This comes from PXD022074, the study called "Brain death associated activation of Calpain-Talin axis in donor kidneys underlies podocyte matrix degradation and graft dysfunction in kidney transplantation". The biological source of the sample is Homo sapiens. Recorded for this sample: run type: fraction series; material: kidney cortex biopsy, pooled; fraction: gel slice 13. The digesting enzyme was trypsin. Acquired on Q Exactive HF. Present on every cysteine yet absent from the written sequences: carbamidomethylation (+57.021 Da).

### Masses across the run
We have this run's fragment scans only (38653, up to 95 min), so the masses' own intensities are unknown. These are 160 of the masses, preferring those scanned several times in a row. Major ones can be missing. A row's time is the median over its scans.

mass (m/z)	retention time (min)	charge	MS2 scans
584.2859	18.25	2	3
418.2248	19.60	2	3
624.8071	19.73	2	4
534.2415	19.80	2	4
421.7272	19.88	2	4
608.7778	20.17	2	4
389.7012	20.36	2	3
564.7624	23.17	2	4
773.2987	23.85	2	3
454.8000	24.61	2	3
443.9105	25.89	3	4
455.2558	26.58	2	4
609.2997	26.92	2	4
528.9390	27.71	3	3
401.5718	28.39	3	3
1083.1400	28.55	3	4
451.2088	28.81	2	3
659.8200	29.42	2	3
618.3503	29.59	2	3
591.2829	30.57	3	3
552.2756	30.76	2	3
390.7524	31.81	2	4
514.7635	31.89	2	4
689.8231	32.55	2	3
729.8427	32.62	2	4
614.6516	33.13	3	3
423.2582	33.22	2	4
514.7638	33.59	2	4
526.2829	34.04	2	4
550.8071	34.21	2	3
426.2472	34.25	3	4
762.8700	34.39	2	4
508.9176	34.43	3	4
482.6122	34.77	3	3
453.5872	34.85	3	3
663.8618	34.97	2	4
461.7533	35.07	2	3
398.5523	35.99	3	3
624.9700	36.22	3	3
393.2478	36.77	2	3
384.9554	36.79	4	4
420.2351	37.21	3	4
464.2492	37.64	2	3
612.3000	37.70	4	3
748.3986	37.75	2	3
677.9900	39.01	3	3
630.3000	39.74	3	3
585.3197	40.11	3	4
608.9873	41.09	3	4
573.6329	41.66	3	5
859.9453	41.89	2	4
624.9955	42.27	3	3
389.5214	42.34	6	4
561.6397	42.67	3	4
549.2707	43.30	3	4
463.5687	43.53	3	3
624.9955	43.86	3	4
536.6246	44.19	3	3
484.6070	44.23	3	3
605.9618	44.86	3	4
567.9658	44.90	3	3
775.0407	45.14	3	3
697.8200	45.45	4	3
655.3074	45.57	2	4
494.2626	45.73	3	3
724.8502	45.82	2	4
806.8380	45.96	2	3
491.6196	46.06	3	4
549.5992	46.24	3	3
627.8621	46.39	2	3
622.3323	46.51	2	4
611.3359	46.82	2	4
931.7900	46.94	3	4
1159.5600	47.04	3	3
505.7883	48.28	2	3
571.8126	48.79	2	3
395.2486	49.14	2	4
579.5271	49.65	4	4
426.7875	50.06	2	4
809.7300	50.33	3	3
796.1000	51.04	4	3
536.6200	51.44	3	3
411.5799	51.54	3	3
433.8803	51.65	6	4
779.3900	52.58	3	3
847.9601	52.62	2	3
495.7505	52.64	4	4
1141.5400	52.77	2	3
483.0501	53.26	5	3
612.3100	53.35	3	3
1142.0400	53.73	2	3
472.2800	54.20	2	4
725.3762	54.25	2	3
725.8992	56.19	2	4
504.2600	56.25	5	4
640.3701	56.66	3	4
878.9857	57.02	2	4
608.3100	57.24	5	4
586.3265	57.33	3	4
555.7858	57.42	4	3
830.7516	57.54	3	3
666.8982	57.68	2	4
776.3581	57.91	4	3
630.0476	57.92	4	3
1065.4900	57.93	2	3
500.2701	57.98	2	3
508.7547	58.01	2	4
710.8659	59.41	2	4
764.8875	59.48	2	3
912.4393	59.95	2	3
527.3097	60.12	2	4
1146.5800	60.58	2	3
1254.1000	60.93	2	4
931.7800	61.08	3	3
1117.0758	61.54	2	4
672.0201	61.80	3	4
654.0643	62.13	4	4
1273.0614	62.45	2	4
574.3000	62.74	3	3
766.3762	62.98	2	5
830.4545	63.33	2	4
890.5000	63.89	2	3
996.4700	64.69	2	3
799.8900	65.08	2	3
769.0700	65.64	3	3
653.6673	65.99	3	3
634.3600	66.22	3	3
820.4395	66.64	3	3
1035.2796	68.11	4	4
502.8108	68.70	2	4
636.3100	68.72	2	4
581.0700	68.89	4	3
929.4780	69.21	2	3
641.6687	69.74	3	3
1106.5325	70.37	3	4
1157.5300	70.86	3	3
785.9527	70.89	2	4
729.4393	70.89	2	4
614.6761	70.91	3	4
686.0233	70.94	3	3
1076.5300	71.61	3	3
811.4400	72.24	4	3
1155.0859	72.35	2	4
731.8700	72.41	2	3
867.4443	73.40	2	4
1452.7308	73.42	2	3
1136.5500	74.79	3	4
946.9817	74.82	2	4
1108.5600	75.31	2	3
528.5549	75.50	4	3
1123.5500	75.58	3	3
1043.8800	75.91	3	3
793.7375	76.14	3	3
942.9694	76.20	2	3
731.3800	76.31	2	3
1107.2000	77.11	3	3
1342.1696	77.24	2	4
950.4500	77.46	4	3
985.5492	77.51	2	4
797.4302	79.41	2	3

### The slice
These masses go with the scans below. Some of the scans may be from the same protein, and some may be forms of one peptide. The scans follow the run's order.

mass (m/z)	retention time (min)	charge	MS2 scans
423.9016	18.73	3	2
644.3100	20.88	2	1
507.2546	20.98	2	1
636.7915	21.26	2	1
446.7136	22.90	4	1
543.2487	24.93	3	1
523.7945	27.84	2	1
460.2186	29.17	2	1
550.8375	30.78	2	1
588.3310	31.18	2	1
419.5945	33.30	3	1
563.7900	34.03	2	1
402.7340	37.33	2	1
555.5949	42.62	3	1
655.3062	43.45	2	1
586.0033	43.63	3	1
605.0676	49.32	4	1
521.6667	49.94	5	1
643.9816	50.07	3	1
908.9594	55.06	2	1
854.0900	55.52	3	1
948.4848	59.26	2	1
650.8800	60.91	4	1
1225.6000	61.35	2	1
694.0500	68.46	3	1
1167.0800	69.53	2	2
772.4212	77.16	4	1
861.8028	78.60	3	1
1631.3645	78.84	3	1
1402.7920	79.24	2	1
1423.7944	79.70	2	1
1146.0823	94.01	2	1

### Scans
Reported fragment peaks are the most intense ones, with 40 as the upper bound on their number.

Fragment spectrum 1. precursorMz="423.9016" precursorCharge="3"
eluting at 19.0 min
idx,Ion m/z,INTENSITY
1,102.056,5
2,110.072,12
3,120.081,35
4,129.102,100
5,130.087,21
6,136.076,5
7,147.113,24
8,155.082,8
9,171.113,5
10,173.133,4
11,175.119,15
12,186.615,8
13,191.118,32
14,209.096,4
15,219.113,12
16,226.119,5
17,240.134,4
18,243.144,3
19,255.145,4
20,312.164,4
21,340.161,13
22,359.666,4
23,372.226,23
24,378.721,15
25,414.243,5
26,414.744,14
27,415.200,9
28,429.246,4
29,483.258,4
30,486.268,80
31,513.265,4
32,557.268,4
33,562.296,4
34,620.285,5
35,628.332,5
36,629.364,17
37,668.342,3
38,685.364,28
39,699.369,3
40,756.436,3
Assignments:
mz,ion
102.056,E immonium
129.102,b(2)(2+)
130.087,y(1)-17
147.113,y(1)
155.082,int GP
186.615,y(4)(2+)
226.119,int PGA
372.226,y(4)
429.246,y(5)
486.268,y(6)
562.296,b(14)(2+)
668.342,b(8)-17
685.364,b(8)
Rank 1: KKEAGGGGVGGPGAK
P(correct): 0.99

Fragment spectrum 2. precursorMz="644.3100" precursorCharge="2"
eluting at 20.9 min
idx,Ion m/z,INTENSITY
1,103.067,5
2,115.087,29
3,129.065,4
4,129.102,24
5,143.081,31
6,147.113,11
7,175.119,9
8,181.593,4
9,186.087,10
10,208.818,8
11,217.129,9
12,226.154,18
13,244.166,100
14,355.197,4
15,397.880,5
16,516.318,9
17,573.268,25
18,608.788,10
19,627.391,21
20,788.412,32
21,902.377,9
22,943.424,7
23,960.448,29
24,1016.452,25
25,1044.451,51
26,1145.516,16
Assignments:
mz,ion
115.087,a(2)
129.065,int AG
129.102,y(1)-18
143.081,b(2)
147.113,y(1)
186.087,int GQ
226.154,y(2)-18
244.166,y(2)
355.197,y(3)-18
573.268,y(10)(2+)
608.788,y(11)(2+)
788.412,y(6)
943.424,y(8)-17
960.448,y(8)
1016.452,a(10)
1044.451,b(10)
Rank 1: AAGQGDMRQEPK
P(correct): 0.99

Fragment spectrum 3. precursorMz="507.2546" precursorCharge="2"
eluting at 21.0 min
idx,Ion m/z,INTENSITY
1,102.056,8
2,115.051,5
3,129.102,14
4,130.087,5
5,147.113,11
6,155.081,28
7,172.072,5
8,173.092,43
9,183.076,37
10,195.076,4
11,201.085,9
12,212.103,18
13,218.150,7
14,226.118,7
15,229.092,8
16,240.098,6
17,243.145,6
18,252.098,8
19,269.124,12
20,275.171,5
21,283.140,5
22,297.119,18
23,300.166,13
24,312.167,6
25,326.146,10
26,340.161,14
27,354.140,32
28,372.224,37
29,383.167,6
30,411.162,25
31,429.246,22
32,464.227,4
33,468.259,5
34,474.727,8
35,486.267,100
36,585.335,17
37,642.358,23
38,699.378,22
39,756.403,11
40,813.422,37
Compared with scan 1, this peptide measures about 256.19 Da lighter. Shared peaks include that scan's y(1), y(4), y(5) and y(6).
Assignments:
mz,ion
102.056,a(1)
115.051,int GG
129.102,y(1)-18
130.087,y(1)-17
147.113,y(1)
155.081,int GP
172.072,int GGG
173.092,a(2)
183.076,b(2)-18
201.085,b(2)
212.103,int GGP
218.150,y(2)
226.118,int PGA
229.092,int GGGG
240.098,b(3)-18
269.124,int GGPG
275.171,y(3)
283.140,int GPGA
297.119,b(4)-18
354.140,b(5)-18
372.224,y(4)
411.162,b(6)-18
429.246,y(5)
486.267,y(6)
585.335,y(7)
642.358,y(8)
699.378,y(9)
756.403,y(10)
813.422,y(11)
Rank 1: EAGGGGVGGPGAK
P(correct): 0.99

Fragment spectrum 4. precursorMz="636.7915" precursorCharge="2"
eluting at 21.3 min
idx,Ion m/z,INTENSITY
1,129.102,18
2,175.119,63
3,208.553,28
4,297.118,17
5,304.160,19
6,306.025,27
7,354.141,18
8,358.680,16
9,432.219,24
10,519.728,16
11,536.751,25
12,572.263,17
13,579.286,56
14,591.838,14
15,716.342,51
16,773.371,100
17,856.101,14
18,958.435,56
Assignments:
mz,ion
175.119,y(1)
297.118,b(3)-18
304.160,y(2)
354.141,b(4)-18
358.680,y(5)(2+)
432.219,y(3)
536.751,y(9)(2+)
572.263,y(10)(2+)
579.286,y(4)
716.342,y(5)
773.371,y(6)
958.435,y(8)
Rank 1: EANGQGHFQER
P(correct): 0.99

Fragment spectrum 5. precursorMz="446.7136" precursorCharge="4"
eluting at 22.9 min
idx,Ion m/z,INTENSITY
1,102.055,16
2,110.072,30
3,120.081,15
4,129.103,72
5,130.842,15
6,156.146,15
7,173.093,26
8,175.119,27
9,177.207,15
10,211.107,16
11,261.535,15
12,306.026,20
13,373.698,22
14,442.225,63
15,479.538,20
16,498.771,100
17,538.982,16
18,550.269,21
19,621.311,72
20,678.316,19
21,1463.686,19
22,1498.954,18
Assignments:
mz,ion
102.055,E immonium
110.072,H immonium
173.093,int TA
175.119,y(1)
211.107,b(2)-17
373.698,y(6)(2+)
442.225,y(7)(2+)
498.771,y(8)(2+)
678.316,y(11)(2+)
Rank 1: LNSNDEDIHTANERR
P(correct): 0.90

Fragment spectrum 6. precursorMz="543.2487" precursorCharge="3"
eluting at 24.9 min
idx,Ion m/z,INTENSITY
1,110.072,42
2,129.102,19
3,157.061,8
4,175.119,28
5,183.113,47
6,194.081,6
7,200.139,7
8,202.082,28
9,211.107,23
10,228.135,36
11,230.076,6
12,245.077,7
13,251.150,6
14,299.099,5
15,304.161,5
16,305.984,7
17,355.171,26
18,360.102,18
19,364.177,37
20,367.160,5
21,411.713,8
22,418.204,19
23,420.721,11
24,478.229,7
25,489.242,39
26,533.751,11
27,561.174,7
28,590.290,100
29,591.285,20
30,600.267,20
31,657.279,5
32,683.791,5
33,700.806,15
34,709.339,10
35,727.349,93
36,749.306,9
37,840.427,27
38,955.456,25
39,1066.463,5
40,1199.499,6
Relative to scan 5, this peptide measures about 156.10 Da lighter. The peaks in common include that scan's y(1). Shifted by that mass, divided by the ion's charge: that scan's y(7)(2+) to 364.177 (y(6)(2+) here), y(8)(2+) to 420.721 (y(7)(2+) here), y(11)(2+) to 600.267 (y(10)(2+) here).
Assignments:
mz,ion
110.072,H immonium
175.119,y(1)
200.139,a(2)
202.082,int NS
211.107,b(2)-17
228.135,b(2)
230.076,int ND
245.077,int DE
251.150,int IH
304.161,y(2)
355.171,y(6)-18(2+)
360.102,int DED
364.177,y(6)(2+)
411.713,y(7)-18(2+)
418.204,y(3)
420.721,y(7)(2+)
478.229,y(8)(2+)
489.242,y(4)
533.751,y(9)-18(2+)
590.290,y(5)
600.267,y(10)(2+)
700.806,y(12)(2+)
709.339,y(6)-18
727.349,y(6)
749.306,y(13)-17(2+)
840.427,y(7)
955.456,y(8)
Rank 1: LNSNDEDIHTANER
P(correct): 0.99

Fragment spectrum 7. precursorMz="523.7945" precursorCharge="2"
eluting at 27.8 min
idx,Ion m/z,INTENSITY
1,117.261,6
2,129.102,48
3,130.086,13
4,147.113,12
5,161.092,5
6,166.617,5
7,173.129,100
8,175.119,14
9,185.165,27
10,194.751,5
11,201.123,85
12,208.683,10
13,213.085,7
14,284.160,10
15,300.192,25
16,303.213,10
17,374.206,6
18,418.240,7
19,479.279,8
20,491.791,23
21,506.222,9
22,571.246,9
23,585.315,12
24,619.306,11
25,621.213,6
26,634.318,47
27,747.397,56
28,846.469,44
Assignments:
mz,ion
129.102,y(1)-18
130.086,y(1)-17
147.113,y(1)
173.129,a(2)
201.123,b(2)
300.192,b(3)
303.213,y(2)
374.206,y(6)(2+)
418.240,y(3)
634.318,y(5)
747.397,y(6)
846.469,y(7)
Rank 1: SLVLSEDRK
P(correct): 0.99

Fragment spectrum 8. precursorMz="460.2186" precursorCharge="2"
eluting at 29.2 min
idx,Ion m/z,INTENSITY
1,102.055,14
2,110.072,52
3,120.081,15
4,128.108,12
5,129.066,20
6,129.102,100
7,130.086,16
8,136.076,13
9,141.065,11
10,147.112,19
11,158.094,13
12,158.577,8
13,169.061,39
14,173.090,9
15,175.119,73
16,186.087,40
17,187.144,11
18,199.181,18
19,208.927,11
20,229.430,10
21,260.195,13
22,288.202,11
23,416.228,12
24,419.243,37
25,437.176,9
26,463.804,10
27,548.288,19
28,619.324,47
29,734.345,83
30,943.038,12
Assignments:
mz,ion
102.055,E immonium
158.094,a(2)
169.061,b(2)-17
175.119,y(1)
186.087,b(2)
288.202,y(2)
419.243,y(3)
548.288,y(4)
619.324,y(5)
734.345,y(6)
Rank 1: GQDAEMLR
P(correct): 0.99

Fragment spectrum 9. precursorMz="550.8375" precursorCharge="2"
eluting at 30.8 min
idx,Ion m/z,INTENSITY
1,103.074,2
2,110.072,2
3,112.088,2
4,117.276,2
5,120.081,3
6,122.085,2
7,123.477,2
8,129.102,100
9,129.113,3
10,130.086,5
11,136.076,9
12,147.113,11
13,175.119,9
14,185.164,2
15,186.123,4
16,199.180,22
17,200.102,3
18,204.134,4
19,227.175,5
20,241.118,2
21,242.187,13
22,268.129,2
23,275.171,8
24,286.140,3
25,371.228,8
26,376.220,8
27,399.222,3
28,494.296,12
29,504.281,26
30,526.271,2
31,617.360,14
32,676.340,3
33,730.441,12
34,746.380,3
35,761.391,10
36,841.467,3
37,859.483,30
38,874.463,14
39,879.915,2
Assignments:
mz,ion
129.102,y(1)-18
130.086,y(1)-17
147.113,y(1)
186.123,y(2)-18
199.180,int LI-28
204.134,y(2)
227.175,int LI
242.187,b(2)
275.171,y(3)
371.228,b(3)
376.220,y(4)
494.296,y(10)(2+)
504.281,y(6)
617.360,y(7)
730.441,y(8)
841.467,y(9)-18
859.483,y(9)
Rank 1: LKELIGATAGK
P(correct): 0.99

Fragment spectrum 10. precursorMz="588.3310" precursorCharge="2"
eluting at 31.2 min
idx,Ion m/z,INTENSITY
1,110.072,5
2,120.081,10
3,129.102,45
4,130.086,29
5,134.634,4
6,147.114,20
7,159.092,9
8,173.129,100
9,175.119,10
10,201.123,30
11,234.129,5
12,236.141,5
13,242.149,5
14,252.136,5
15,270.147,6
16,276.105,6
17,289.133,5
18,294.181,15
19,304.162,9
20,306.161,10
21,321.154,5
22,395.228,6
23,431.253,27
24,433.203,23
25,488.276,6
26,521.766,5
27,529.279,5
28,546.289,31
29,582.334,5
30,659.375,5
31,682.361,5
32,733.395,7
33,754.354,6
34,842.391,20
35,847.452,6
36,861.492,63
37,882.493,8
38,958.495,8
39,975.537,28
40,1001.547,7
Assignments:
mz,ion
120.081,F immonium
129.102,y(1)-18
130.086,y(1)-17
147.114,y(1)
173.129,a(2)
201.123,b(2)
294.181,y(2)
395.228,y(3)
431.253,y(7)(2+)
488.276,y(8)(2+)
682.361,b(6)
861.492,y(7)
882.493,b(8)
958.495,y(8)-17
975.537,y(8)
Rank 1: SLNPNRVTFK
P(correct): 0.99

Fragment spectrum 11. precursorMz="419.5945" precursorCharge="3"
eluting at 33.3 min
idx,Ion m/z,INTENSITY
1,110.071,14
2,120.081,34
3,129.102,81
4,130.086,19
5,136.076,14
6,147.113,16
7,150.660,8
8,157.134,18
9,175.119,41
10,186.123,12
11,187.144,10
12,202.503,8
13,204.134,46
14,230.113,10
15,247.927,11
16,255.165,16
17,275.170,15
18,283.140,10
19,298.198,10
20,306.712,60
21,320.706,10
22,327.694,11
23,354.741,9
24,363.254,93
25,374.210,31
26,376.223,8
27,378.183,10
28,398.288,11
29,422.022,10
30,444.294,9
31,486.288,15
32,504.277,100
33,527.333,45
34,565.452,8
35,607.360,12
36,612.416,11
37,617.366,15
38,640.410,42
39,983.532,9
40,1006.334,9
Compared with scan 9, the neutral mass is about 156.10 Da heavier. Shared peaks include that scan's y(1), y(2), y(3), y(4), y(6) and y(7). Moved by the same mass: that scan's b(2) to 398.288 (b(3) here), b(3) to 527.333 (b(4) here).
Assignments:
mz,ion
129.102,y(1)-18
130.086,y(1)-17
147.113,y(1)
186.123,y(2)-18
204.134,y(2)
230.113,int GAT
255.165,b(4)-18(2+)
275.170,y(3)
320.706,b(5)(2+)
376.223,y(4)
398.288,b(3)
504.277,y(6)
527.333,b(4)
612.416,a(5)
617.366,y(7)
640.410,b(5)
Rank 1: RLKELIGATAGK
P(correct): 0.99

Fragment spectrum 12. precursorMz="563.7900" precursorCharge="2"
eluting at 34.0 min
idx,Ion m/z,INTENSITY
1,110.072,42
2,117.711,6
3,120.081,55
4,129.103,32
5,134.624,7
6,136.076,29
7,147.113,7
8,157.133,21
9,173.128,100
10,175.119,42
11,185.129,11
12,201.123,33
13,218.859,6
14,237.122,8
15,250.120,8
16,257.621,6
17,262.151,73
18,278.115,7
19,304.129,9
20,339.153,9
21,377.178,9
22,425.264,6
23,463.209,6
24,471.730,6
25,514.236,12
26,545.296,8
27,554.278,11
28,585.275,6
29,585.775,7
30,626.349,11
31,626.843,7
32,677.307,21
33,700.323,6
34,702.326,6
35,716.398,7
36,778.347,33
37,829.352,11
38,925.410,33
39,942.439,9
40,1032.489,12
Assignments:
mz,ion
110.072,H immonium
157.133,a(2)
175.119,y(1)
185.129,b(2)
425.264,y(3)
463.209,y(7)-17(2+)
471.730,y(7)(2+)
700.323,y(5)
702.326,b(6)
829.352,y(6)
925.410,y(7)-17
942.439,y(7)
Rank 1: ALLECDHLR
P(correct): 0.95
Probable second peptide in the scan: SLFTYHDSR (2+), giving b(2) 201.123, y(2) 262.151, y(3) 377.178, y(4) 514.236, y(5) 677.307, y(6) 778.347

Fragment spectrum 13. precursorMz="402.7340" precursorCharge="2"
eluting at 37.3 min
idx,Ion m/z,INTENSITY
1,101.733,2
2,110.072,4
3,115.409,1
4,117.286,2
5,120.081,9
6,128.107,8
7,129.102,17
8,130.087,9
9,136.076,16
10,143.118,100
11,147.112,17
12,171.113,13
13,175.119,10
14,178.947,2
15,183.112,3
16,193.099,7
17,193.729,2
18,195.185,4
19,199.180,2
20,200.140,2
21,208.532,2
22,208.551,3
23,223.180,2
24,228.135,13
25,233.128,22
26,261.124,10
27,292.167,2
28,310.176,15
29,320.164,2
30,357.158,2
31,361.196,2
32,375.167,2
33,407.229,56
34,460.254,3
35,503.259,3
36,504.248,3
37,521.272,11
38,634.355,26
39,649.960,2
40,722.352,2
Assignments:
mz,ion
129.102,y(1)-18
130.087,y(1)-17
136.076,Y immonium
143.118,a(2)
147.112,y(1)
171.113,b(2)
200.140,int LN-28
228.135,int LN
233.128,int PY-28
261.124,int PY
292.167,y(2)-18
310.176,y(2)
375.167,int NPY
407.229,y(3)
503.259,y(4)-18
504.248,y(4)-17
521.272,y(4)
634.355,y(5)
Rank 1: GILNPYK
P(correct): 0.99

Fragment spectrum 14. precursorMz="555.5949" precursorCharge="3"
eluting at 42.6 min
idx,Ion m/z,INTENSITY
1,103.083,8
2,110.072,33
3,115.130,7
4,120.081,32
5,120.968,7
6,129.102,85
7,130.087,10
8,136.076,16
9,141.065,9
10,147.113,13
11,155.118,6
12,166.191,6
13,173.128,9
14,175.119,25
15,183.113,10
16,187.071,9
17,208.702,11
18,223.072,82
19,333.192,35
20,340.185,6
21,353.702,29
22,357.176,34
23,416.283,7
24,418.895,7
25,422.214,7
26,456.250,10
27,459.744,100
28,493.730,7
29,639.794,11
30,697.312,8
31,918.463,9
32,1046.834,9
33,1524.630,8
Assignments:
mz,ion
120.081,F immonium
173.128,a(2)
175.119,y(1)
183.113,b(2)-18
353.702,y(5)(2+)
459.744,y(7)(2+)
639.794,y(10)(2+)
697.312,y(11)(2+)
918.463,y(7)
Rank 1: LSADNMDPDFVERR
P(correct): 0.90

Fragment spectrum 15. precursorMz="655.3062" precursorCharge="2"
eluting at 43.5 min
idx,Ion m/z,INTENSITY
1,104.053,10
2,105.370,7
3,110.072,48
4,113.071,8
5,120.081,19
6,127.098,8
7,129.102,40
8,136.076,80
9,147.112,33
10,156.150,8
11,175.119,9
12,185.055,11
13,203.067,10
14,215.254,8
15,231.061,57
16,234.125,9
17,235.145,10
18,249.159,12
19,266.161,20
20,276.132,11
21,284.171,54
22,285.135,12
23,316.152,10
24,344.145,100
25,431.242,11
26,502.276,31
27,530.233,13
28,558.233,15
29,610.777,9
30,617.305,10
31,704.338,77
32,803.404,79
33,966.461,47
Assignments:
mz,ion
110.072,H immonium
120.081,F immonium
129.102,y(1)-18
136.076,Y immonium
147.112,y(1)
203.067,a(2)
231.061,b(2)
266.161,y(2)-18
284.171,y(2)
285.135,int FH
316.152,a(3)
344.145,b(3)
431.242,y(3)
502.276,y(4)
617.305,y(5)
704.338,y(6)
803.404,y(7)
966.461,y(8)
Rank 1: DDLYVSDAFHK
P(correct): 0.99

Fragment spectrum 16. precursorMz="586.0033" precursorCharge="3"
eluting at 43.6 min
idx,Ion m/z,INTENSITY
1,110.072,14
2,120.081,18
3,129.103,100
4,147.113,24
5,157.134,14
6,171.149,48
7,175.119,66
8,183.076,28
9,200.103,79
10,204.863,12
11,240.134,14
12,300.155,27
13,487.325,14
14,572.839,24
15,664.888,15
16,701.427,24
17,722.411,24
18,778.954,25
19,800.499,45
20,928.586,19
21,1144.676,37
Assignments:
mz,ion
175.119,y(1)
183.076,b(2)-17
200.103,b(2)
300.155,int LDA
572.839,y(10)(2+)
701.427,y(6)
722.411,y(13)(2+)
778.954,y(14)(2+)
800.499,y(7)
928.586,y(8)
1144.676,y(10)
Rank 1: AQLDAISEKVDVIAKR
P(correct): 0.99

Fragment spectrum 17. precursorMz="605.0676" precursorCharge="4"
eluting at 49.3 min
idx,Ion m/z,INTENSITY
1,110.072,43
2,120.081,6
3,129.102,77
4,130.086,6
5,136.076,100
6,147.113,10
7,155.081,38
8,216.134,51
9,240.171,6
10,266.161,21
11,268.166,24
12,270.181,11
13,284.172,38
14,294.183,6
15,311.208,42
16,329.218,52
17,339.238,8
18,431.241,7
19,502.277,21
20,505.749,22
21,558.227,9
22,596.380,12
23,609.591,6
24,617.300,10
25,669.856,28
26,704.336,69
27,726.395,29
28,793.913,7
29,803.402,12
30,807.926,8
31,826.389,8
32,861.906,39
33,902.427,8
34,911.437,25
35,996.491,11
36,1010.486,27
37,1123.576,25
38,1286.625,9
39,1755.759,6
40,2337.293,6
Against scan 15, the neutral mass is about 1107.64 Da heavier. Recurring here: that scan's y(1), y(2), y(3), y(4), y(5), y(6) and y(7).
Assignments:
mz,ion
110.072,H immonium
120.081,F immonium
129.102,y(1)-18
130.086,y(1)-17
136.076,Y immonium
147.113,y(1)
155.081,int PG
216.134,b(2)
266.161,y(2)-18
268.166,int LPG
270.181,int GIV
284.172,y(2)
311.208,b(3)-18
329.218,b(3)
339.238,int KLP
431.241,y(3)
502.277,y(4)
596.380,b(6)
617.300,y(5)
669.856,b(13)(2+)
704.336,y(6)
726.395,b(14)(2+)
803.402,y(7)
807.926,b(15)(2+)
826.389,y(14)(2+)
861.906,y(15)(2+)
902.427,y(16)-18(2+)
911.437,y(16)(2+)
996.491,y(18)(2+)
Rank 1: SKLPGIVAEGRDDLYVSDAFHK
P(correct): 0.99

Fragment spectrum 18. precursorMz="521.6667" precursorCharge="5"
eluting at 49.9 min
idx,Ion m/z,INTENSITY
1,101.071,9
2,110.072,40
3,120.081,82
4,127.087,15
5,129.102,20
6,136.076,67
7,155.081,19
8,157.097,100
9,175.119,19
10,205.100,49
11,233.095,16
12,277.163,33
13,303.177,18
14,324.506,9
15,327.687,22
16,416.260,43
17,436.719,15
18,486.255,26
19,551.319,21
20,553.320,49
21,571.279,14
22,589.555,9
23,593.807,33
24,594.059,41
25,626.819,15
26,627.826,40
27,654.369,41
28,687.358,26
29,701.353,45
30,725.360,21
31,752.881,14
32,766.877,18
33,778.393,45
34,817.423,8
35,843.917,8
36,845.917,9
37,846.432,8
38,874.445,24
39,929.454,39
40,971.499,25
Assignments:
mz,ion
101.071,Q immonium
110.072,H immonium
120.081,F immonium
127.087,int PG-28
136.076,Y immonium
155.081,int PG
175.119,y(1)
205.100,a(2)
233.095,b(2)
277.163,y(4)(2+)
303.177,y(2)
324.506,y(8)(3+)
327.687,y(5)(2+)
416.260,y(3)
486.255,y(8)(2+)
553.320,y(4)
571.279,b(10)-18(2+)
654.369,y(5)
817.423,y(6)
874.445,y(7)
971.499,y(8)
Rank 1: TMVDRAEAERDVLFPGYTHLQR
P(correct): 0.90

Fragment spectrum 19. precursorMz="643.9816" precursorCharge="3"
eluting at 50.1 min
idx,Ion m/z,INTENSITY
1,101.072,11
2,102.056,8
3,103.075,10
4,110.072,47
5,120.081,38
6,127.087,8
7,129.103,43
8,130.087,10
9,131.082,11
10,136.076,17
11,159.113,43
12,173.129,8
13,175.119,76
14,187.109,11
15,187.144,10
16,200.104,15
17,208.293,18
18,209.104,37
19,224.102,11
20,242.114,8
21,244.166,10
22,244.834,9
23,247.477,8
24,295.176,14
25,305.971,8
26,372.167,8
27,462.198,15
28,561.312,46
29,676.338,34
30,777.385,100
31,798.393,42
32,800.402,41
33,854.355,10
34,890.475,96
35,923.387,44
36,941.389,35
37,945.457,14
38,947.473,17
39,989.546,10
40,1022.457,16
Assignments:
mz,ion
101.072,Q immonium
102.056,E immonium
110.072,H immonium
159.113,a(2)
175.119,y(1)
187.109,b(2)
462.198,b(9)-18(2+)
561.312,y(4)
676.338,y(5)
777.385,y(6)
854.355,b(8)
890.475,y(7)
923.387,b(9)-18
941.389,b(9)
989.546,y(8)
1022.457,b(10)-18
Rank 1: SVEHTDGQSVLTDSLWR
P(correct): 0.99

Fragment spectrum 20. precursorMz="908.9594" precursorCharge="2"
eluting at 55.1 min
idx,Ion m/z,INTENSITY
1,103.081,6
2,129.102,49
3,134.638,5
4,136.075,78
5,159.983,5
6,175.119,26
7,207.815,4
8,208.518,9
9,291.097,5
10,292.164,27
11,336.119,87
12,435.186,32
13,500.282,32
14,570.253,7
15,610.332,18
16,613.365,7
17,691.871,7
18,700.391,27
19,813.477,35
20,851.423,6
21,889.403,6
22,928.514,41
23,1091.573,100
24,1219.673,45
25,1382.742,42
Assignments:
mz,ion
136.075,Y immonium
175.119,y(1)
292.164,int YK
336.119,b(3)
435.186,b(4)
500.282,y(4)
570.253,int YKYD
610.332,y(10)(2+)
613.365,y(5)
691.871,y(11)(2+)
700.391,y(6)
813.477,y(7)
889.403,b(7)
928.514,y(8)
1091.573,y(9)
1219.673,y(10)
1382.742,y(11)
Rank 1: DGYVYKYDLSLPVER
P(correct): 0.99

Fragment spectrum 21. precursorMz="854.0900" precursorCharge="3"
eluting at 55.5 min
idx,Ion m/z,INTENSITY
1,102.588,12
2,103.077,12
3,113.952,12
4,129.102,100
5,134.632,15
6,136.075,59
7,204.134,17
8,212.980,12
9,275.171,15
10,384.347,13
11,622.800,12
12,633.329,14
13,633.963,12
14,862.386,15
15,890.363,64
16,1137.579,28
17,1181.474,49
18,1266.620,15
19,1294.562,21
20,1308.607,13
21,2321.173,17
Assignments:
mz,ion
129.102,y(1)-18
136.075,Y immonium
204.134,y(2)
275.171,y(3)
633.329,y(11)(2+)
1137.579,y(10)
Rank 1: SRAEAEAWYQTKYEELQVTAGK as its M+2 isotope
P(correct): 0.50
Alternatives: SRAEAEAWYQ[Deamidated]TKYEELQVTAGK as its M+1 isotope 0.10; other 0.40
The extra dalton could be deamidation or an isotope peak.

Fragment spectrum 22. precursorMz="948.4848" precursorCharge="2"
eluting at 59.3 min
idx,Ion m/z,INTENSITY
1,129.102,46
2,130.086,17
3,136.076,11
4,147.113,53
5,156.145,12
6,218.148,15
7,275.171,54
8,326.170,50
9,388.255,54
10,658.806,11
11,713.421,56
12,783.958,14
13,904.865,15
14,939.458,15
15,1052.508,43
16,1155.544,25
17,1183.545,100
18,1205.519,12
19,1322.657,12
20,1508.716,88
Assignments:
mz,ion
129.102,y(1)-18
130.086,y(1)-17
136.076,Y immonium
147.113,y(1)
218.148,y(2)
275.171,y(3)
326.170,int PLD
388.255,y(4)
713.421,y(7)
1052.508,b(8)
1155.544,a(9)
1183.545,b(9)
1508.716,b(12)
Rank 1: YVEERDFIMPLDLGAK
P(correct): 0.90

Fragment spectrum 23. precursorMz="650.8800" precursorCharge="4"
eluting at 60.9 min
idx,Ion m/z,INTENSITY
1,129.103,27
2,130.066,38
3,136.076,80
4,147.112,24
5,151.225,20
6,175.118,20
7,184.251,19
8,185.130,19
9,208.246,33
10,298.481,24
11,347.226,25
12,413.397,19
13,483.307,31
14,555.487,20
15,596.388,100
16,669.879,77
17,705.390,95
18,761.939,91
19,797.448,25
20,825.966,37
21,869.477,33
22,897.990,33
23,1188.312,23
Assignments:
mz,ion
175.118,y(1)
185.130,int AI
347.226,b(6)(2+)
483.307,b(4)
596.388,b(5)
669.879,y(12)(2+)
705.390,y(13)(2+)
761.939,y(14)(2+)
797.448,y(15)(2+)
825.966,y(16)(2+)
869.477,y(17)(2+)
897.990,y(18)(2+)
Rank 1: RINVLPLGSGAIAGNPLGVDRELLR
P(correct): 0.90

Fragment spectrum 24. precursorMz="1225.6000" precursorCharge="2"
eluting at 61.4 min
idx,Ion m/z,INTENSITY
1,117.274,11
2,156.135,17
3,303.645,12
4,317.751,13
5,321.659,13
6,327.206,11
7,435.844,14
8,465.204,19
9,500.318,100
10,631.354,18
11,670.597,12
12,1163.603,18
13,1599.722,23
Assignments:
mz,ion
500.318,y(4)
631.354,y(5)
1163.603,y(11)
Rank 1: EFSFVQLSDAYSTGSSLMPQKK
P(correct): 0.60
Alternatives: other 0.40

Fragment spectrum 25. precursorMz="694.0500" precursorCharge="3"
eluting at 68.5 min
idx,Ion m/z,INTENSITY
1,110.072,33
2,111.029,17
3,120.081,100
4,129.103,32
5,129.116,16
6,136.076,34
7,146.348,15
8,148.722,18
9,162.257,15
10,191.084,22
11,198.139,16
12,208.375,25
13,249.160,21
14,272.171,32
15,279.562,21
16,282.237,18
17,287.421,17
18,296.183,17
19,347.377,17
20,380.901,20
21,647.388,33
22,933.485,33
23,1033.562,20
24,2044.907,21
Assignments:
mz,ion
120.081,F immonium
136.076,Y immonium
191.084,a(2)
272.171,y(2)
647.388,y(5)
933.485,y(8)
1033.562,b(9)
Rank 1: SMVFKDVLLLGNDYIVPR as its M+1 isotope
P(correct): 0.60
Alternatives: other 0.40

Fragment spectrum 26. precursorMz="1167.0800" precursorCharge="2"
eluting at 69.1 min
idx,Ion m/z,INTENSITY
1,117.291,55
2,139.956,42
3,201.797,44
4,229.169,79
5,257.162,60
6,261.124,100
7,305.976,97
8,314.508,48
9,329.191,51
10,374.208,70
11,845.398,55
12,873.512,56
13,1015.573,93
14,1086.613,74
Assignments:
mz,ion
261.124,b(2)
374.208,b(3)
845.398,b(7)
873.512,y(9)
1015.573,y(11)
1086.613,y(12)
Rank 1: [Acetyl]-AFLEVNEEGSEAAASTAVVIAGR
P(correct): 0.35
Alternatives: other 0.65

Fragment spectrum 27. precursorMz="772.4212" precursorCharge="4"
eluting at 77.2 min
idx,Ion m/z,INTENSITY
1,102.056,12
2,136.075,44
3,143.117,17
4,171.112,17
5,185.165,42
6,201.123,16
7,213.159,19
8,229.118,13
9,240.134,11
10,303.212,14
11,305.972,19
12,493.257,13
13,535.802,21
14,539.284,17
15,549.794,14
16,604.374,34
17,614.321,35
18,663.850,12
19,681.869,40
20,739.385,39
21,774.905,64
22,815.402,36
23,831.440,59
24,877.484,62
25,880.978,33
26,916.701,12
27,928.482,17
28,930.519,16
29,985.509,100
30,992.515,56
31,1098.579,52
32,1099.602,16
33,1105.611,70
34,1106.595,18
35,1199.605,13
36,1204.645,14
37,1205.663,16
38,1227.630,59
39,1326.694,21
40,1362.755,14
Assignments:
mz,ion
102.056,E immonium
136.075,Y immonium
143.117,int LG-28
171.112,int LG
185.165,int VL-28
201.123,int SL
213.159,int VL
229.118,int EV
303.212,y(2)
493.257,b(10)(2+)
549.794,b(11)(2+)
604.374,y(5)
614.321,b(12)(2+)
663.850,b(13)(2+)
681.869,y(12)(2+)
739.385,y(13)(2+)
774.905,y(14)(2+)
815.402,b(8)
831.440,y(15)(2+)
877.484,y(7)
880.978,y(16)(2+)
928.482,b(9)
930.519,y(17)(2+)
985.509,b(10)
992.515,y(8)
1098.579,b(11)
1105.611,y(9)
1204.645,y(10)
1227.630,b(12)
1326.694,b(13)
1362.755,y(12)
Rank 1: YGSLHGTVLGLEVVLADGTVLDCLTSLRK
P(correct): 0.99

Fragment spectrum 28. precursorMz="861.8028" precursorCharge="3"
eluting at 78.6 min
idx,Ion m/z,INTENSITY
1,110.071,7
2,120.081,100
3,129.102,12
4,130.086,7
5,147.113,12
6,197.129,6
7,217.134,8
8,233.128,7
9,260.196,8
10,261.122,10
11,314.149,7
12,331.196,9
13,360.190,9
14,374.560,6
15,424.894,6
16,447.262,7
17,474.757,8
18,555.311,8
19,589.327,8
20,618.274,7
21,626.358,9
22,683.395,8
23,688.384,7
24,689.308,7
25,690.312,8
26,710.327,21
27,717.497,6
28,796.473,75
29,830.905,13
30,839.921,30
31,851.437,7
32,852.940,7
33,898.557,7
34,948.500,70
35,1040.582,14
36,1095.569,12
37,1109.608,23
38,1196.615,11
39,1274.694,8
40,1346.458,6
Assignments:
mz,ion
110.071,H immonium
120.081,F immonium
129.102,y(1)-18
130.086,y(1)-17
147.113,y(1)
233.128,int PY-28
260.196,y(2)
261.122,int PY
360.190,int PYV
447.262,b(8)(2+)
474.757,y(8)(2+)
555.311,b(10)-18(2+)
589.327,y(5)
618.274,int PYVEE
626.358,b(5)
683.395,b(6)
688.384,y(6)
689.308,int PYVEEA
796.473,b(7)
851.437,y(7)
948.500,y(8)
1040.582,b(9)
1095.569,y(9)
1109.608,b(10)-18
1196.615,y(10)
1274.694,b(11)
Rank 1: LVYHLGLPFSFLTFPYVEEAIK
P(correct): 0.99

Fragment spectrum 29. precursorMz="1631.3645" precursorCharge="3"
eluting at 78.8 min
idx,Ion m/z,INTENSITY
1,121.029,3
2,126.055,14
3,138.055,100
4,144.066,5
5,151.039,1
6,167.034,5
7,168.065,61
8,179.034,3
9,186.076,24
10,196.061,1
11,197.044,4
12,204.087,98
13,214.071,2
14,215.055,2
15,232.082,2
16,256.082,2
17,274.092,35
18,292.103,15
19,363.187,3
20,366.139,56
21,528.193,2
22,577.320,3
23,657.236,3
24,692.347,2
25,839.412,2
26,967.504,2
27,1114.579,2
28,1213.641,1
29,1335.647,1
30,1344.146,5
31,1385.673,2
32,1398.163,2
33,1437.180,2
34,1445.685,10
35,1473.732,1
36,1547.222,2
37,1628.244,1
Assignments:
mz,ion
138.055,HexNAc fragment
144.066,HexNAc fragment
168.065,HexNAc-2H2O
186.076,HexNAc-H2O
204.087,HexNAc
274.092,NeuAc-H2O
292.103,NeuAc
363.187,y(3)
366.139,HexHexNAc
528.193,Hex2HexNAc
577.320,y(5)
657.236,HexHexNAcNeuAc
692.347,y(6)
839.412,y(7)
967.504,y(8)
1114.579,y(9)
1213.641,y(10)
1344.146,Y0(2+)
1445.685,Y1(2+)
1473.732,y(12)
1547.222,Y2(2+)
1628.244,Y3(2+)
Rank 1: LGACN[Glycan:HexNAc4Hex5NeuAc2]DTLQQLMEVFKFDTISEK
P(correct): 0.90

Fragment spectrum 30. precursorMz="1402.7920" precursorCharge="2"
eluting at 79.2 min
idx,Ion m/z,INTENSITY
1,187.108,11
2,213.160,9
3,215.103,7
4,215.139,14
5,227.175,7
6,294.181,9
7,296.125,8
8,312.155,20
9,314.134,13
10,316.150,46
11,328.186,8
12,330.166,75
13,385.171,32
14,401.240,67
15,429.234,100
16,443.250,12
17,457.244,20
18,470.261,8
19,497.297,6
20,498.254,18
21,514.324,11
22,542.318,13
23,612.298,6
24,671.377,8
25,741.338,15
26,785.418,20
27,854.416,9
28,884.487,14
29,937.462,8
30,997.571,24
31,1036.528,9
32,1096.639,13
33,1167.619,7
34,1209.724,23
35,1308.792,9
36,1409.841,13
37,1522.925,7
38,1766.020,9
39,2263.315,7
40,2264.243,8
Assignments:
mz,ion
187.108,int DV-28
213.160,int VI
215.103,int DV
215.139,b(2)
294.181,y(2)
296.125,int PSE-18
312.155,b(3)-18
314.134,int PSE
316.150,int TDV
328.186,int DVI
330.166,b(3)
385.171,int PSEA
401.240,a(4)
429.234,b(4)
443.250,int ELTV
457.244,y(3)
470.261,int INEL
498.254,int PSEAI
514.324,a(5)
542.318,b(5)
612.298,int PSEAIN
671.377,y(5)
785.418,y(6)
884.487,y(7)
997.571,y(8)
1096.639,y(9)
1209.724,y(10)
1308.792,y(11)
1409.841,y(12)
1522.925,y(13)
1766.020,y(15)
Rank 1: ITDVIPSEAINELTVLVLVNTIYFK
P(correct): 0.99

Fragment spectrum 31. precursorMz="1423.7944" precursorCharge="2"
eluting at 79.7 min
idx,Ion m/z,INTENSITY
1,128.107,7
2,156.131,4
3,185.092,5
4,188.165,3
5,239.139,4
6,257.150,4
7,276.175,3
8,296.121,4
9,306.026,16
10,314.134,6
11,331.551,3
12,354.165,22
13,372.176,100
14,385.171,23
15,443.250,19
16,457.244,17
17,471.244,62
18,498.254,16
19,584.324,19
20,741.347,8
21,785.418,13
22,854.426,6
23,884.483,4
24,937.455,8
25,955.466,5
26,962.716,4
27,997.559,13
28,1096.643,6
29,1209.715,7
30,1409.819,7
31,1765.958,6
Assignments:
mz,ion
128.107,a(1)
185.092,int PS
239.139,b(2)-18
257.150,b(2)
296.121,int PSE-18
314.134,int PSE
354.165,b(3)-18
372.176,b(3)
385.171,int PSEA
443.250,a(4)
457.244,y(3)
471.244,b(4)
498.254,int PSEAI
584.324,b(5)
785.418,y(6)
884.483,y(7)
997.559,y(8)
1096.643,y(9)
1209.715,y(10)
1409.819,y(12)
Rank 1: [Acetyl]-ITDVIPSEAINELTVLVLVNTIYFK
P(correct): 0.40
Alternatives: other 0.60

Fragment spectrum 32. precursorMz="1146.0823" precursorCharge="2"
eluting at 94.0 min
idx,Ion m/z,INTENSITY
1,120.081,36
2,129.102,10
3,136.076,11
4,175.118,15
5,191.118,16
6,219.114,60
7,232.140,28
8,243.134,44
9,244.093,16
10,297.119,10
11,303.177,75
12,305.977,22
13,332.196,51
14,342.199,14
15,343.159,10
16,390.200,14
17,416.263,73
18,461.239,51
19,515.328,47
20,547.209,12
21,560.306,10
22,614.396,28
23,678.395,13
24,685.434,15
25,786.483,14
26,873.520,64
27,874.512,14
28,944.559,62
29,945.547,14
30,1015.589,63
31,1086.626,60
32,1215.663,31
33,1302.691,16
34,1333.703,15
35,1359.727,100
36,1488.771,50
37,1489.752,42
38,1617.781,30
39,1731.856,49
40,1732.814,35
Assignments:
mz,ion
120.081,F immonium
175.118,y(1)
191.118,a(2)
219.114,b(2)
232.140,y(2)
243.134,int LE
244.093,int NE
303.177,y(3)
332.196,b(3)
342.199,int LEV
343.159,int EVN
390.200,int FLE
416.263,y(4)
461.239,b(4)
515.328,y(5)
560.306,b(5)
614.396,y(6)
685.434,y(7)
786.483,y(8)
873.520,y(9)
944.559,y(10)
1015.589,y(11)
1086.626,y(12)
1215.663,y(13)
1302.691,y(14)
1359.727,y(15)
1488.771,y(16)
1617.781,y(17)
1731.856,y(18)
Rank 1: AFLEVNEEGSEAAASTAVVIAGR
P(correct): 0.99

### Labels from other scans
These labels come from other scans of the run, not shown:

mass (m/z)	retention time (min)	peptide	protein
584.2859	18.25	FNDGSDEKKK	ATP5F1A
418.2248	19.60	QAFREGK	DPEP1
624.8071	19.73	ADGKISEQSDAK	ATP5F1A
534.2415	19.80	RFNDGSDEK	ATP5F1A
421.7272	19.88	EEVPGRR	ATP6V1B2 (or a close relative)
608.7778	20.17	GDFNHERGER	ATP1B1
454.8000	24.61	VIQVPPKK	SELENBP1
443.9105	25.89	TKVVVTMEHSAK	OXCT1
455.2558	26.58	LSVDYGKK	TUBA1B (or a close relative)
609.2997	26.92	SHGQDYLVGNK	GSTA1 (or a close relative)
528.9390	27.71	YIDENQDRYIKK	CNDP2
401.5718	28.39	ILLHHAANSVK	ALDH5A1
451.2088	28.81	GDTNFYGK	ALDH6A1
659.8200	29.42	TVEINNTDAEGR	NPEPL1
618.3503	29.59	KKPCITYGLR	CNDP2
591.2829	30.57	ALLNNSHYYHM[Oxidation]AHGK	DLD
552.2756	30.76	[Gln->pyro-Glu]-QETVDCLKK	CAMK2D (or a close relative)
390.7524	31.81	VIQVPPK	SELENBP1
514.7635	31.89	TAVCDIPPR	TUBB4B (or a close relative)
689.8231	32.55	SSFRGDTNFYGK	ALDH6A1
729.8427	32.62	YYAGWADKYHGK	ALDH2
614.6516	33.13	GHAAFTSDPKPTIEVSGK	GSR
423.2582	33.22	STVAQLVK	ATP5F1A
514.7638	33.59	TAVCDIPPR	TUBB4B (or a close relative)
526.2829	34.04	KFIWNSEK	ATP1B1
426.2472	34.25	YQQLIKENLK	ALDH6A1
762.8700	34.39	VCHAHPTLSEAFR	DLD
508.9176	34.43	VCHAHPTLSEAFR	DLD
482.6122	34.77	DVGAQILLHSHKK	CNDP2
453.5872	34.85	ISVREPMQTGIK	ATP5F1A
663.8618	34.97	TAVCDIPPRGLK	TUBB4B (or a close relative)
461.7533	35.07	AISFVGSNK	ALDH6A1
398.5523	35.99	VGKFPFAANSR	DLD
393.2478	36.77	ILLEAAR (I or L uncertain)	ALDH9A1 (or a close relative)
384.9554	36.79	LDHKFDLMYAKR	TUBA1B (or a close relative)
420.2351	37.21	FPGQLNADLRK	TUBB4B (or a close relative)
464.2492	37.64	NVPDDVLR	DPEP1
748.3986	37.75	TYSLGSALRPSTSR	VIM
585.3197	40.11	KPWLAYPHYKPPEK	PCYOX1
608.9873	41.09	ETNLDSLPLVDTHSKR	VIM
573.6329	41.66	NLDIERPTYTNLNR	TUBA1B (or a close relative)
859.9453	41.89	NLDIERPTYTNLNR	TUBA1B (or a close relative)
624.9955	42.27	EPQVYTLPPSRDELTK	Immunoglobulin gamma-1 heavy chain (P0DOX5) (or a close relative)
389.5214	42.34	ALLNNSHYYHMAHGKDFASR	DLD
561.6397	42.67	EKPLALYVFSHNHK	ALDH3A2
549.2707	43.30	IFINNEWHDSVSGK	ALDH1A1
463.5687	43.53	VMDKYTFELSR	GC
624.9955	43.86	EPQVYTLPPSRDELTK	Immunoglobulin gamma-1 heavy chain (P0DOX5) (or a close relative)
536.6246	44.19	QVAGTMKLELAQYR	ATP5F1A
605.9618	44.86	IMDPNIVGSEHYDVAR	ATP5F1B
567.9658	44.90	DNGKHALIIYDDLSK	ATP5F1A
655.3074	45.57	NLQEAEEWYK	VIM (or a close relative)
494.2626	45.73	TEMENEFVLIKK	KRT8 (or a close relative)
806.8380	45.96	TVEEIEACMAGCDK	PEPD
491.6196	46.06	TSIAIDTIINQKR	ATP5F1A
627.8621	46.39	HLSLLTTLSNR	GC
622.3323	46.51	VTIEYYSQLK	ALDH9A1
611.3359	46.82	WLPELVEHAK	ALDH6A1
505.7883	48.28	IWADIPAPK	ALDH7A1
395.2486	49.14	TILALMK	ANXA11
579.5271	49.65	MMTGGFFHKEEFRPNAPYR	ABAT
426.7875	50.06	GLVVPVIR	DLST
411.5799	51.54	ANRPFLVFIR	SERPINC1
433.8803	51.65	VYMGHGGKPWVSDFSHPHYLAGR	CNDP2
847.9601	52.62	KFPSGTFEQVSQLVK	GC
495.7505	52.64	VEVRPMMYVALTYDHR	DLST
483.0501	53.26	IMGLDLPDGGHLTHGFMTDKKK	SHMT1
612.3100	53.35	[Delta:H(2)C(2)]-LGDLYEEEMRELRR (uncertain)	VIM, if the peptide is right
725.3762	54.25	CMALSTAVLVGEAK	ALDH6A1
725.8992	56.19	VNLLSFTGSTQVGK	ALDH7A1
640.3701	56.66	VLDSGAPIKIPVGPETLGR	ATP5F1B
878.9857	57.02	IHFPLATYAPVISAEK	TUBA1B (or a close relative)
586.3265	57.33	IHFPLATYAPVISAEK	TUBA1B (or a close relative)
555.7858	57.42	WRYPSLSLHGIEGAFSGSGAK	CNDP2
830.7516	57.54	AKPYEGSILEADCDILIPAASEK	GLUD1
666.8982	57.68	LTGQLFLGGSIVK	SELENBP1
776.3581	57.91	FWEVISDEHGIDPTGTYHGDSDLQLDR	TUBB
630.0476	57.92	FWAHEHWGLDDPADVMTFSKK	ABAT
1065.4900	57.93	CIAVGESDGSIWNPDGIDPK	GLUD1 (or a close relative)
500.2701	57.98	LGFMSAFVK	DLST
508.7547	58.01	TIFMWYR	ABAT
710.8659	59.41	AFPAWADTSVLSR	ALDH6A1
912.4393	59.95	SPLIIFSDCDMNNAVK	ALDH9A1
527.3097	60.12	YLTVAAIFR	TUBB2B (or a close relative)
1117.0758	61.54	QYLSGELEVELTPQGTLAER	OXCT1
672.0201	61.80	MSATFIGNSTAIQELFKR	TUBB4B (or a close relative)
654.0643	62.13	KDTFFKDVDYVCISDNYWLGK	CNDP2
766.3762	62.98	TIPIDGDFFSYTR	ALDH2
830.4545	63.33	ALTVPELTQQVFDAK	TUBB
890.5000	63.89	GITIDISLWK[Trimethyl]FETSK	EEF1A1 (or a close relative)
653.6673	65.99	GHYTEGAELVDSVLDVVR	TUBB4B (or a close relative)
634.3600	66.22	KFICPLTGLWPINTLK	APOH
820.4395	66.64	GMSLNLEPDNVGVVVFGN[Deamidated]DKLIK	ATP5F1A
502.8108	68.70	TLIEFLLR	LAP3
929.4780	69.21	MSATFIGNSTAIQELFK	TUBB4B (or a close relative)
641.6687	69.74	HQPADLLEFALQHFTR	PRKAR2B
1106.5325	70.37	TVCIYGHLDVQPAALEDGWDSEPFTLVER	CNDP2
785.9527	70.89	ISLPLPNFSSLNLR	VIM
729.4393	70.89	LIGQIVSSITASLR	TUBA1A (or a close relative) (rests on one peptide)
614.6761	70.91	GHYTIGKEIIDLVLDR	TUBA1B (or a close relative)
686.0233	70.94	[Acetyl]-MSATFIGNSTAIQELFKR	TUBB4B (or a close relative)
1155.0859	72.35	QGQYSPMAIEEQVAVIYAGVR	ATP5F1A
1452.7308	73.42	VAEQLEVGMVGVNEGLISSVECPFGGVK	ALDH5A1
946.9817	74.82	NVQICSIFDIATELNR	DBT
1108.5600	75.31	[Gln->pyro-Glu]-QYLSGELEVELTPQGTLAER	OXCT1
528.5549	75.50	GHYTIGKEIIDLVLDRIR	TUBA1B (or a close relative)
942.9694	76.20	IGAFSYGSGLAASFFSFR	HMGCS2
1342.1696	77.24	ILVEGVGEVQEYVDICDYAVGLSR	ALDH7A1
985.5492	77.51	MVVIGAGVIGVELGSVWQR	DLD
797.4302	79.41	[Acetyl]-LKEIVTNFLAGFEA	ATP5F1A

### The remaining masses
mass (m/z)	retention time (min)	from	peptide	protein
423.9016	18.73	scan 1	KKEAGGGGVGGPGAK	SERBP1
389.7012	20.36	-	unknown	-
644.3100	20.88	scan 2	AAGQGDMRQEPK	HMGN5
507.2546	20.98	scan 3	EAGGGGVGGPGAK	SERBP1
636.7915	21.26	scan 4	EANGQGHFQER	DENND2D
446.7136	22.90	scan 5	LNSNDEDIHTANERR	ASL
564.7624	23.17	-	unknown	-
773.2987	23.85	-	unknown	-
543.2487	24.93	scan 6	LNSNDEDIHTANER	ASL
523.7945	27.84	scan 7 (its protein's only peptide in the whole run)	SLVLSEDRK	TRIM15 (rests on one peptide)
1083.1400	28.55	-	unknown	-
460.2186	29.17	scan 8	GQDAEMLR	TSPYL1
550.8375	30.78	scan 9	LKELIGATAGK	ASL
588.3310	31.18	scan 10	SLNPNRVTFK	SERPINC1
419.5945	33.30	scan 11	RLKELIGATAGK	ASL
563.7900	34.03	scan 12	ALLECDHLR	SLC2A9
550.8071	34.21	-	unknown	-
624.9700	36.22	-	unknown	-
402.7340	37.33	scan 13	GILNPYK	D2HGDH
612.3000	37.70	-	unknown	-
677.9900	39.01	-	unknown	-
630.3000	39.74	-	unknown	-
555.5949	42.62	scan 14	LSADNMDPDFVERR	SNX4
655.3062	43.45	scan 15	DDLYVSDAFHK	SERPINC1
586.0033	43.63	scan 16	AQLDAISEKVDVIAKR	EARS2
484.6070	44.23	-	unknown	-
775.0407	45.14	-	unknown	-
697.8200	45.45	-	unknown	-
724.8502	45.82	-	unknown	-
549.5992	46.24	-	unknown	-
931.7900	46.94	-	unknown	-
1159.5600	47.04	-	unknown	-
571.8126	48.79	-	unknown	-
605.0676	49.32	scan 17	SKLPGIVAEGRDDLYVSDAFHK	SERPINC1
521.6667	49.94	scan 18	TMVDRAEAERDVLFPGYTHLQR	ASL
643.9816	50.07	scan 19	SVEHTDGQSVLTDSLWR	SNX4
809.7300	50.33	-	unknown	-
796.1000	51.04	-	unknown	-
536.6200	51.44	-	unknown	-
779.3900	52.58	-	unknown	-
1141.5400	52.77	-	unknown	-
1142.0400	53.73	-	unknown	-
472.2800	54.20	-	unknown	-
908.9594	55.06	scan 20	DGYVYKYDLSLPVER	D2HGDH
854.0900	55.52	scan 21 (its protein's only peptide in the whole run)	SRAEAEAWYQTKYEELQVTAGK as its M+2 isotope (uncertain)	KRT79 (or a close relative), a contaminant, if the peptide is right (rests on one peptide)
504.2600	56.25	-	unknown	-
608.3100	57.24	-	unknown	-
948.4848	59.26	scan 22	YVEERDFIMPLDLGAK	D2HGDH
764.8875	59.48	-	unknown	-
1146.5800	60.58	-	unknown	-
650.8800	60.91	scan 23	RINVLPLGSGAIAGNPLGVDRELLR	ASL
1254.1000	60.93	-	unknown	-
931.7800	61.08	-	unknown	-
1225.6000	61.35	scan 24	EFSFVQLSDAYSTGSSLMPQKK (uncertain)	ASL, if the peptide is right
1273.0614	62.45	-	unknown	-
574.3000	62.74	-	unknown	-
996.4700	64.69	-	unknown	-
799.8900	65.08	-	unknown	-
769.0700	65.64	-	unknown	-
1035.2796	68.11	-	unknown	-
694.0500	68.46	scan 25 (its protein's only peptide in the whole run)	SMVFKDVLLLGNDYIVPR as its M+1 isotope (uncertain)	HNF4A, if the peptide is right (rests on one peptide)
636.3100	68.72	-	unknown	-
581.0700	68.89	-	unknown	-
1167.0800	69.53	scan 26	[Acetyl]-AFLEVNEEGSEAAASTAVVIAGR (only a guess)	SERPINC1, if the peptide is right
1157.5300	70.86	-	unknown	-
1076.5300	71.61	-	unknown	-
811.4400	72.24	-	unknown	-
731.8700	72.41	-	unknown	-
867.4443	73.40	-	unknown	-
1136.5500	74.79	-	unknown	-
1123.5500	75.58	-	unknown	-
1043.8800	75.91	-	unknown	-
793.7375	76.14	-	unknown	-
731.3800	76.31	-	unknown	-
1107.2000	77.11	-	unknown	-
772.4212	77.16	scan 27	YGSLHGTVLGLEVVLADGTVLDCLTSLRK	D2HGDH
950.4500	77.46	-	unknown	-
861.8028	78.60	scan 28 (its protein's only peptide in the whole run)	LVYHLGLPFSFLTFPYVEEAIK	SELENOP (rests on one peptide)
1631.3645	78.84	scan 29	LGACN[Glycan:HexNAc4Hex5NeuAc2]DTLQQLMEVFKFDTISEK	SERPINC1
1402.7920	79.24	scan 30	ITDVIPSEAINELTVLVLVNTIYFK	SERPINC1
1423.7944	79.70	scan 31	[Acetyl]-ITDVIPSEAINELTVLVLVNTIYFK (only a guess)	SERPINC1, if the peptide is right
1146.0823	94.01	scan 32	AFLEVNEEGSEAAASTAVVIAGR	SERPINC1

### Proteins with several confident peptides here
- Scans 1 and 3: 2 peptides of SERPINE1 mRNA-binding protein 1 (SERBP1, Q8NC51). These scans cover residues 38-52 of its 408 residues.
- Scans 5, 6, 9, 11, 18 and 23: 6 peptides of Argininosuccinate lyase (ASL, P04424). These scans cover residues 81-106, 142-163 and 193-217 of its 464 residues. Scan 24 may belong here too.
- Scans 10, 15, 17, 29, 30 and 32: 6 peptides of Antithrombin-III (SERPINC1, P01008). These scans cover residues 124-146, 230-254 and 381-435 of its 464 residues. Scans 26 and 31 may belong here too.
- Scans 13, 20, 22 and 27: 4 peptides of D-2-hydroxyglutarate dehydrogenase, mitochondrial (D2HGDH, Q8N465). These scans cover residues 180-195, 216-244, 396-410 and 509-515 of its 521 residues.
- Scans 14 and 19: 2 peptides of Sorting nexin-4 (SNX4, O95219). These scans cover residues 89-105 and 141-154 of its 450 residues.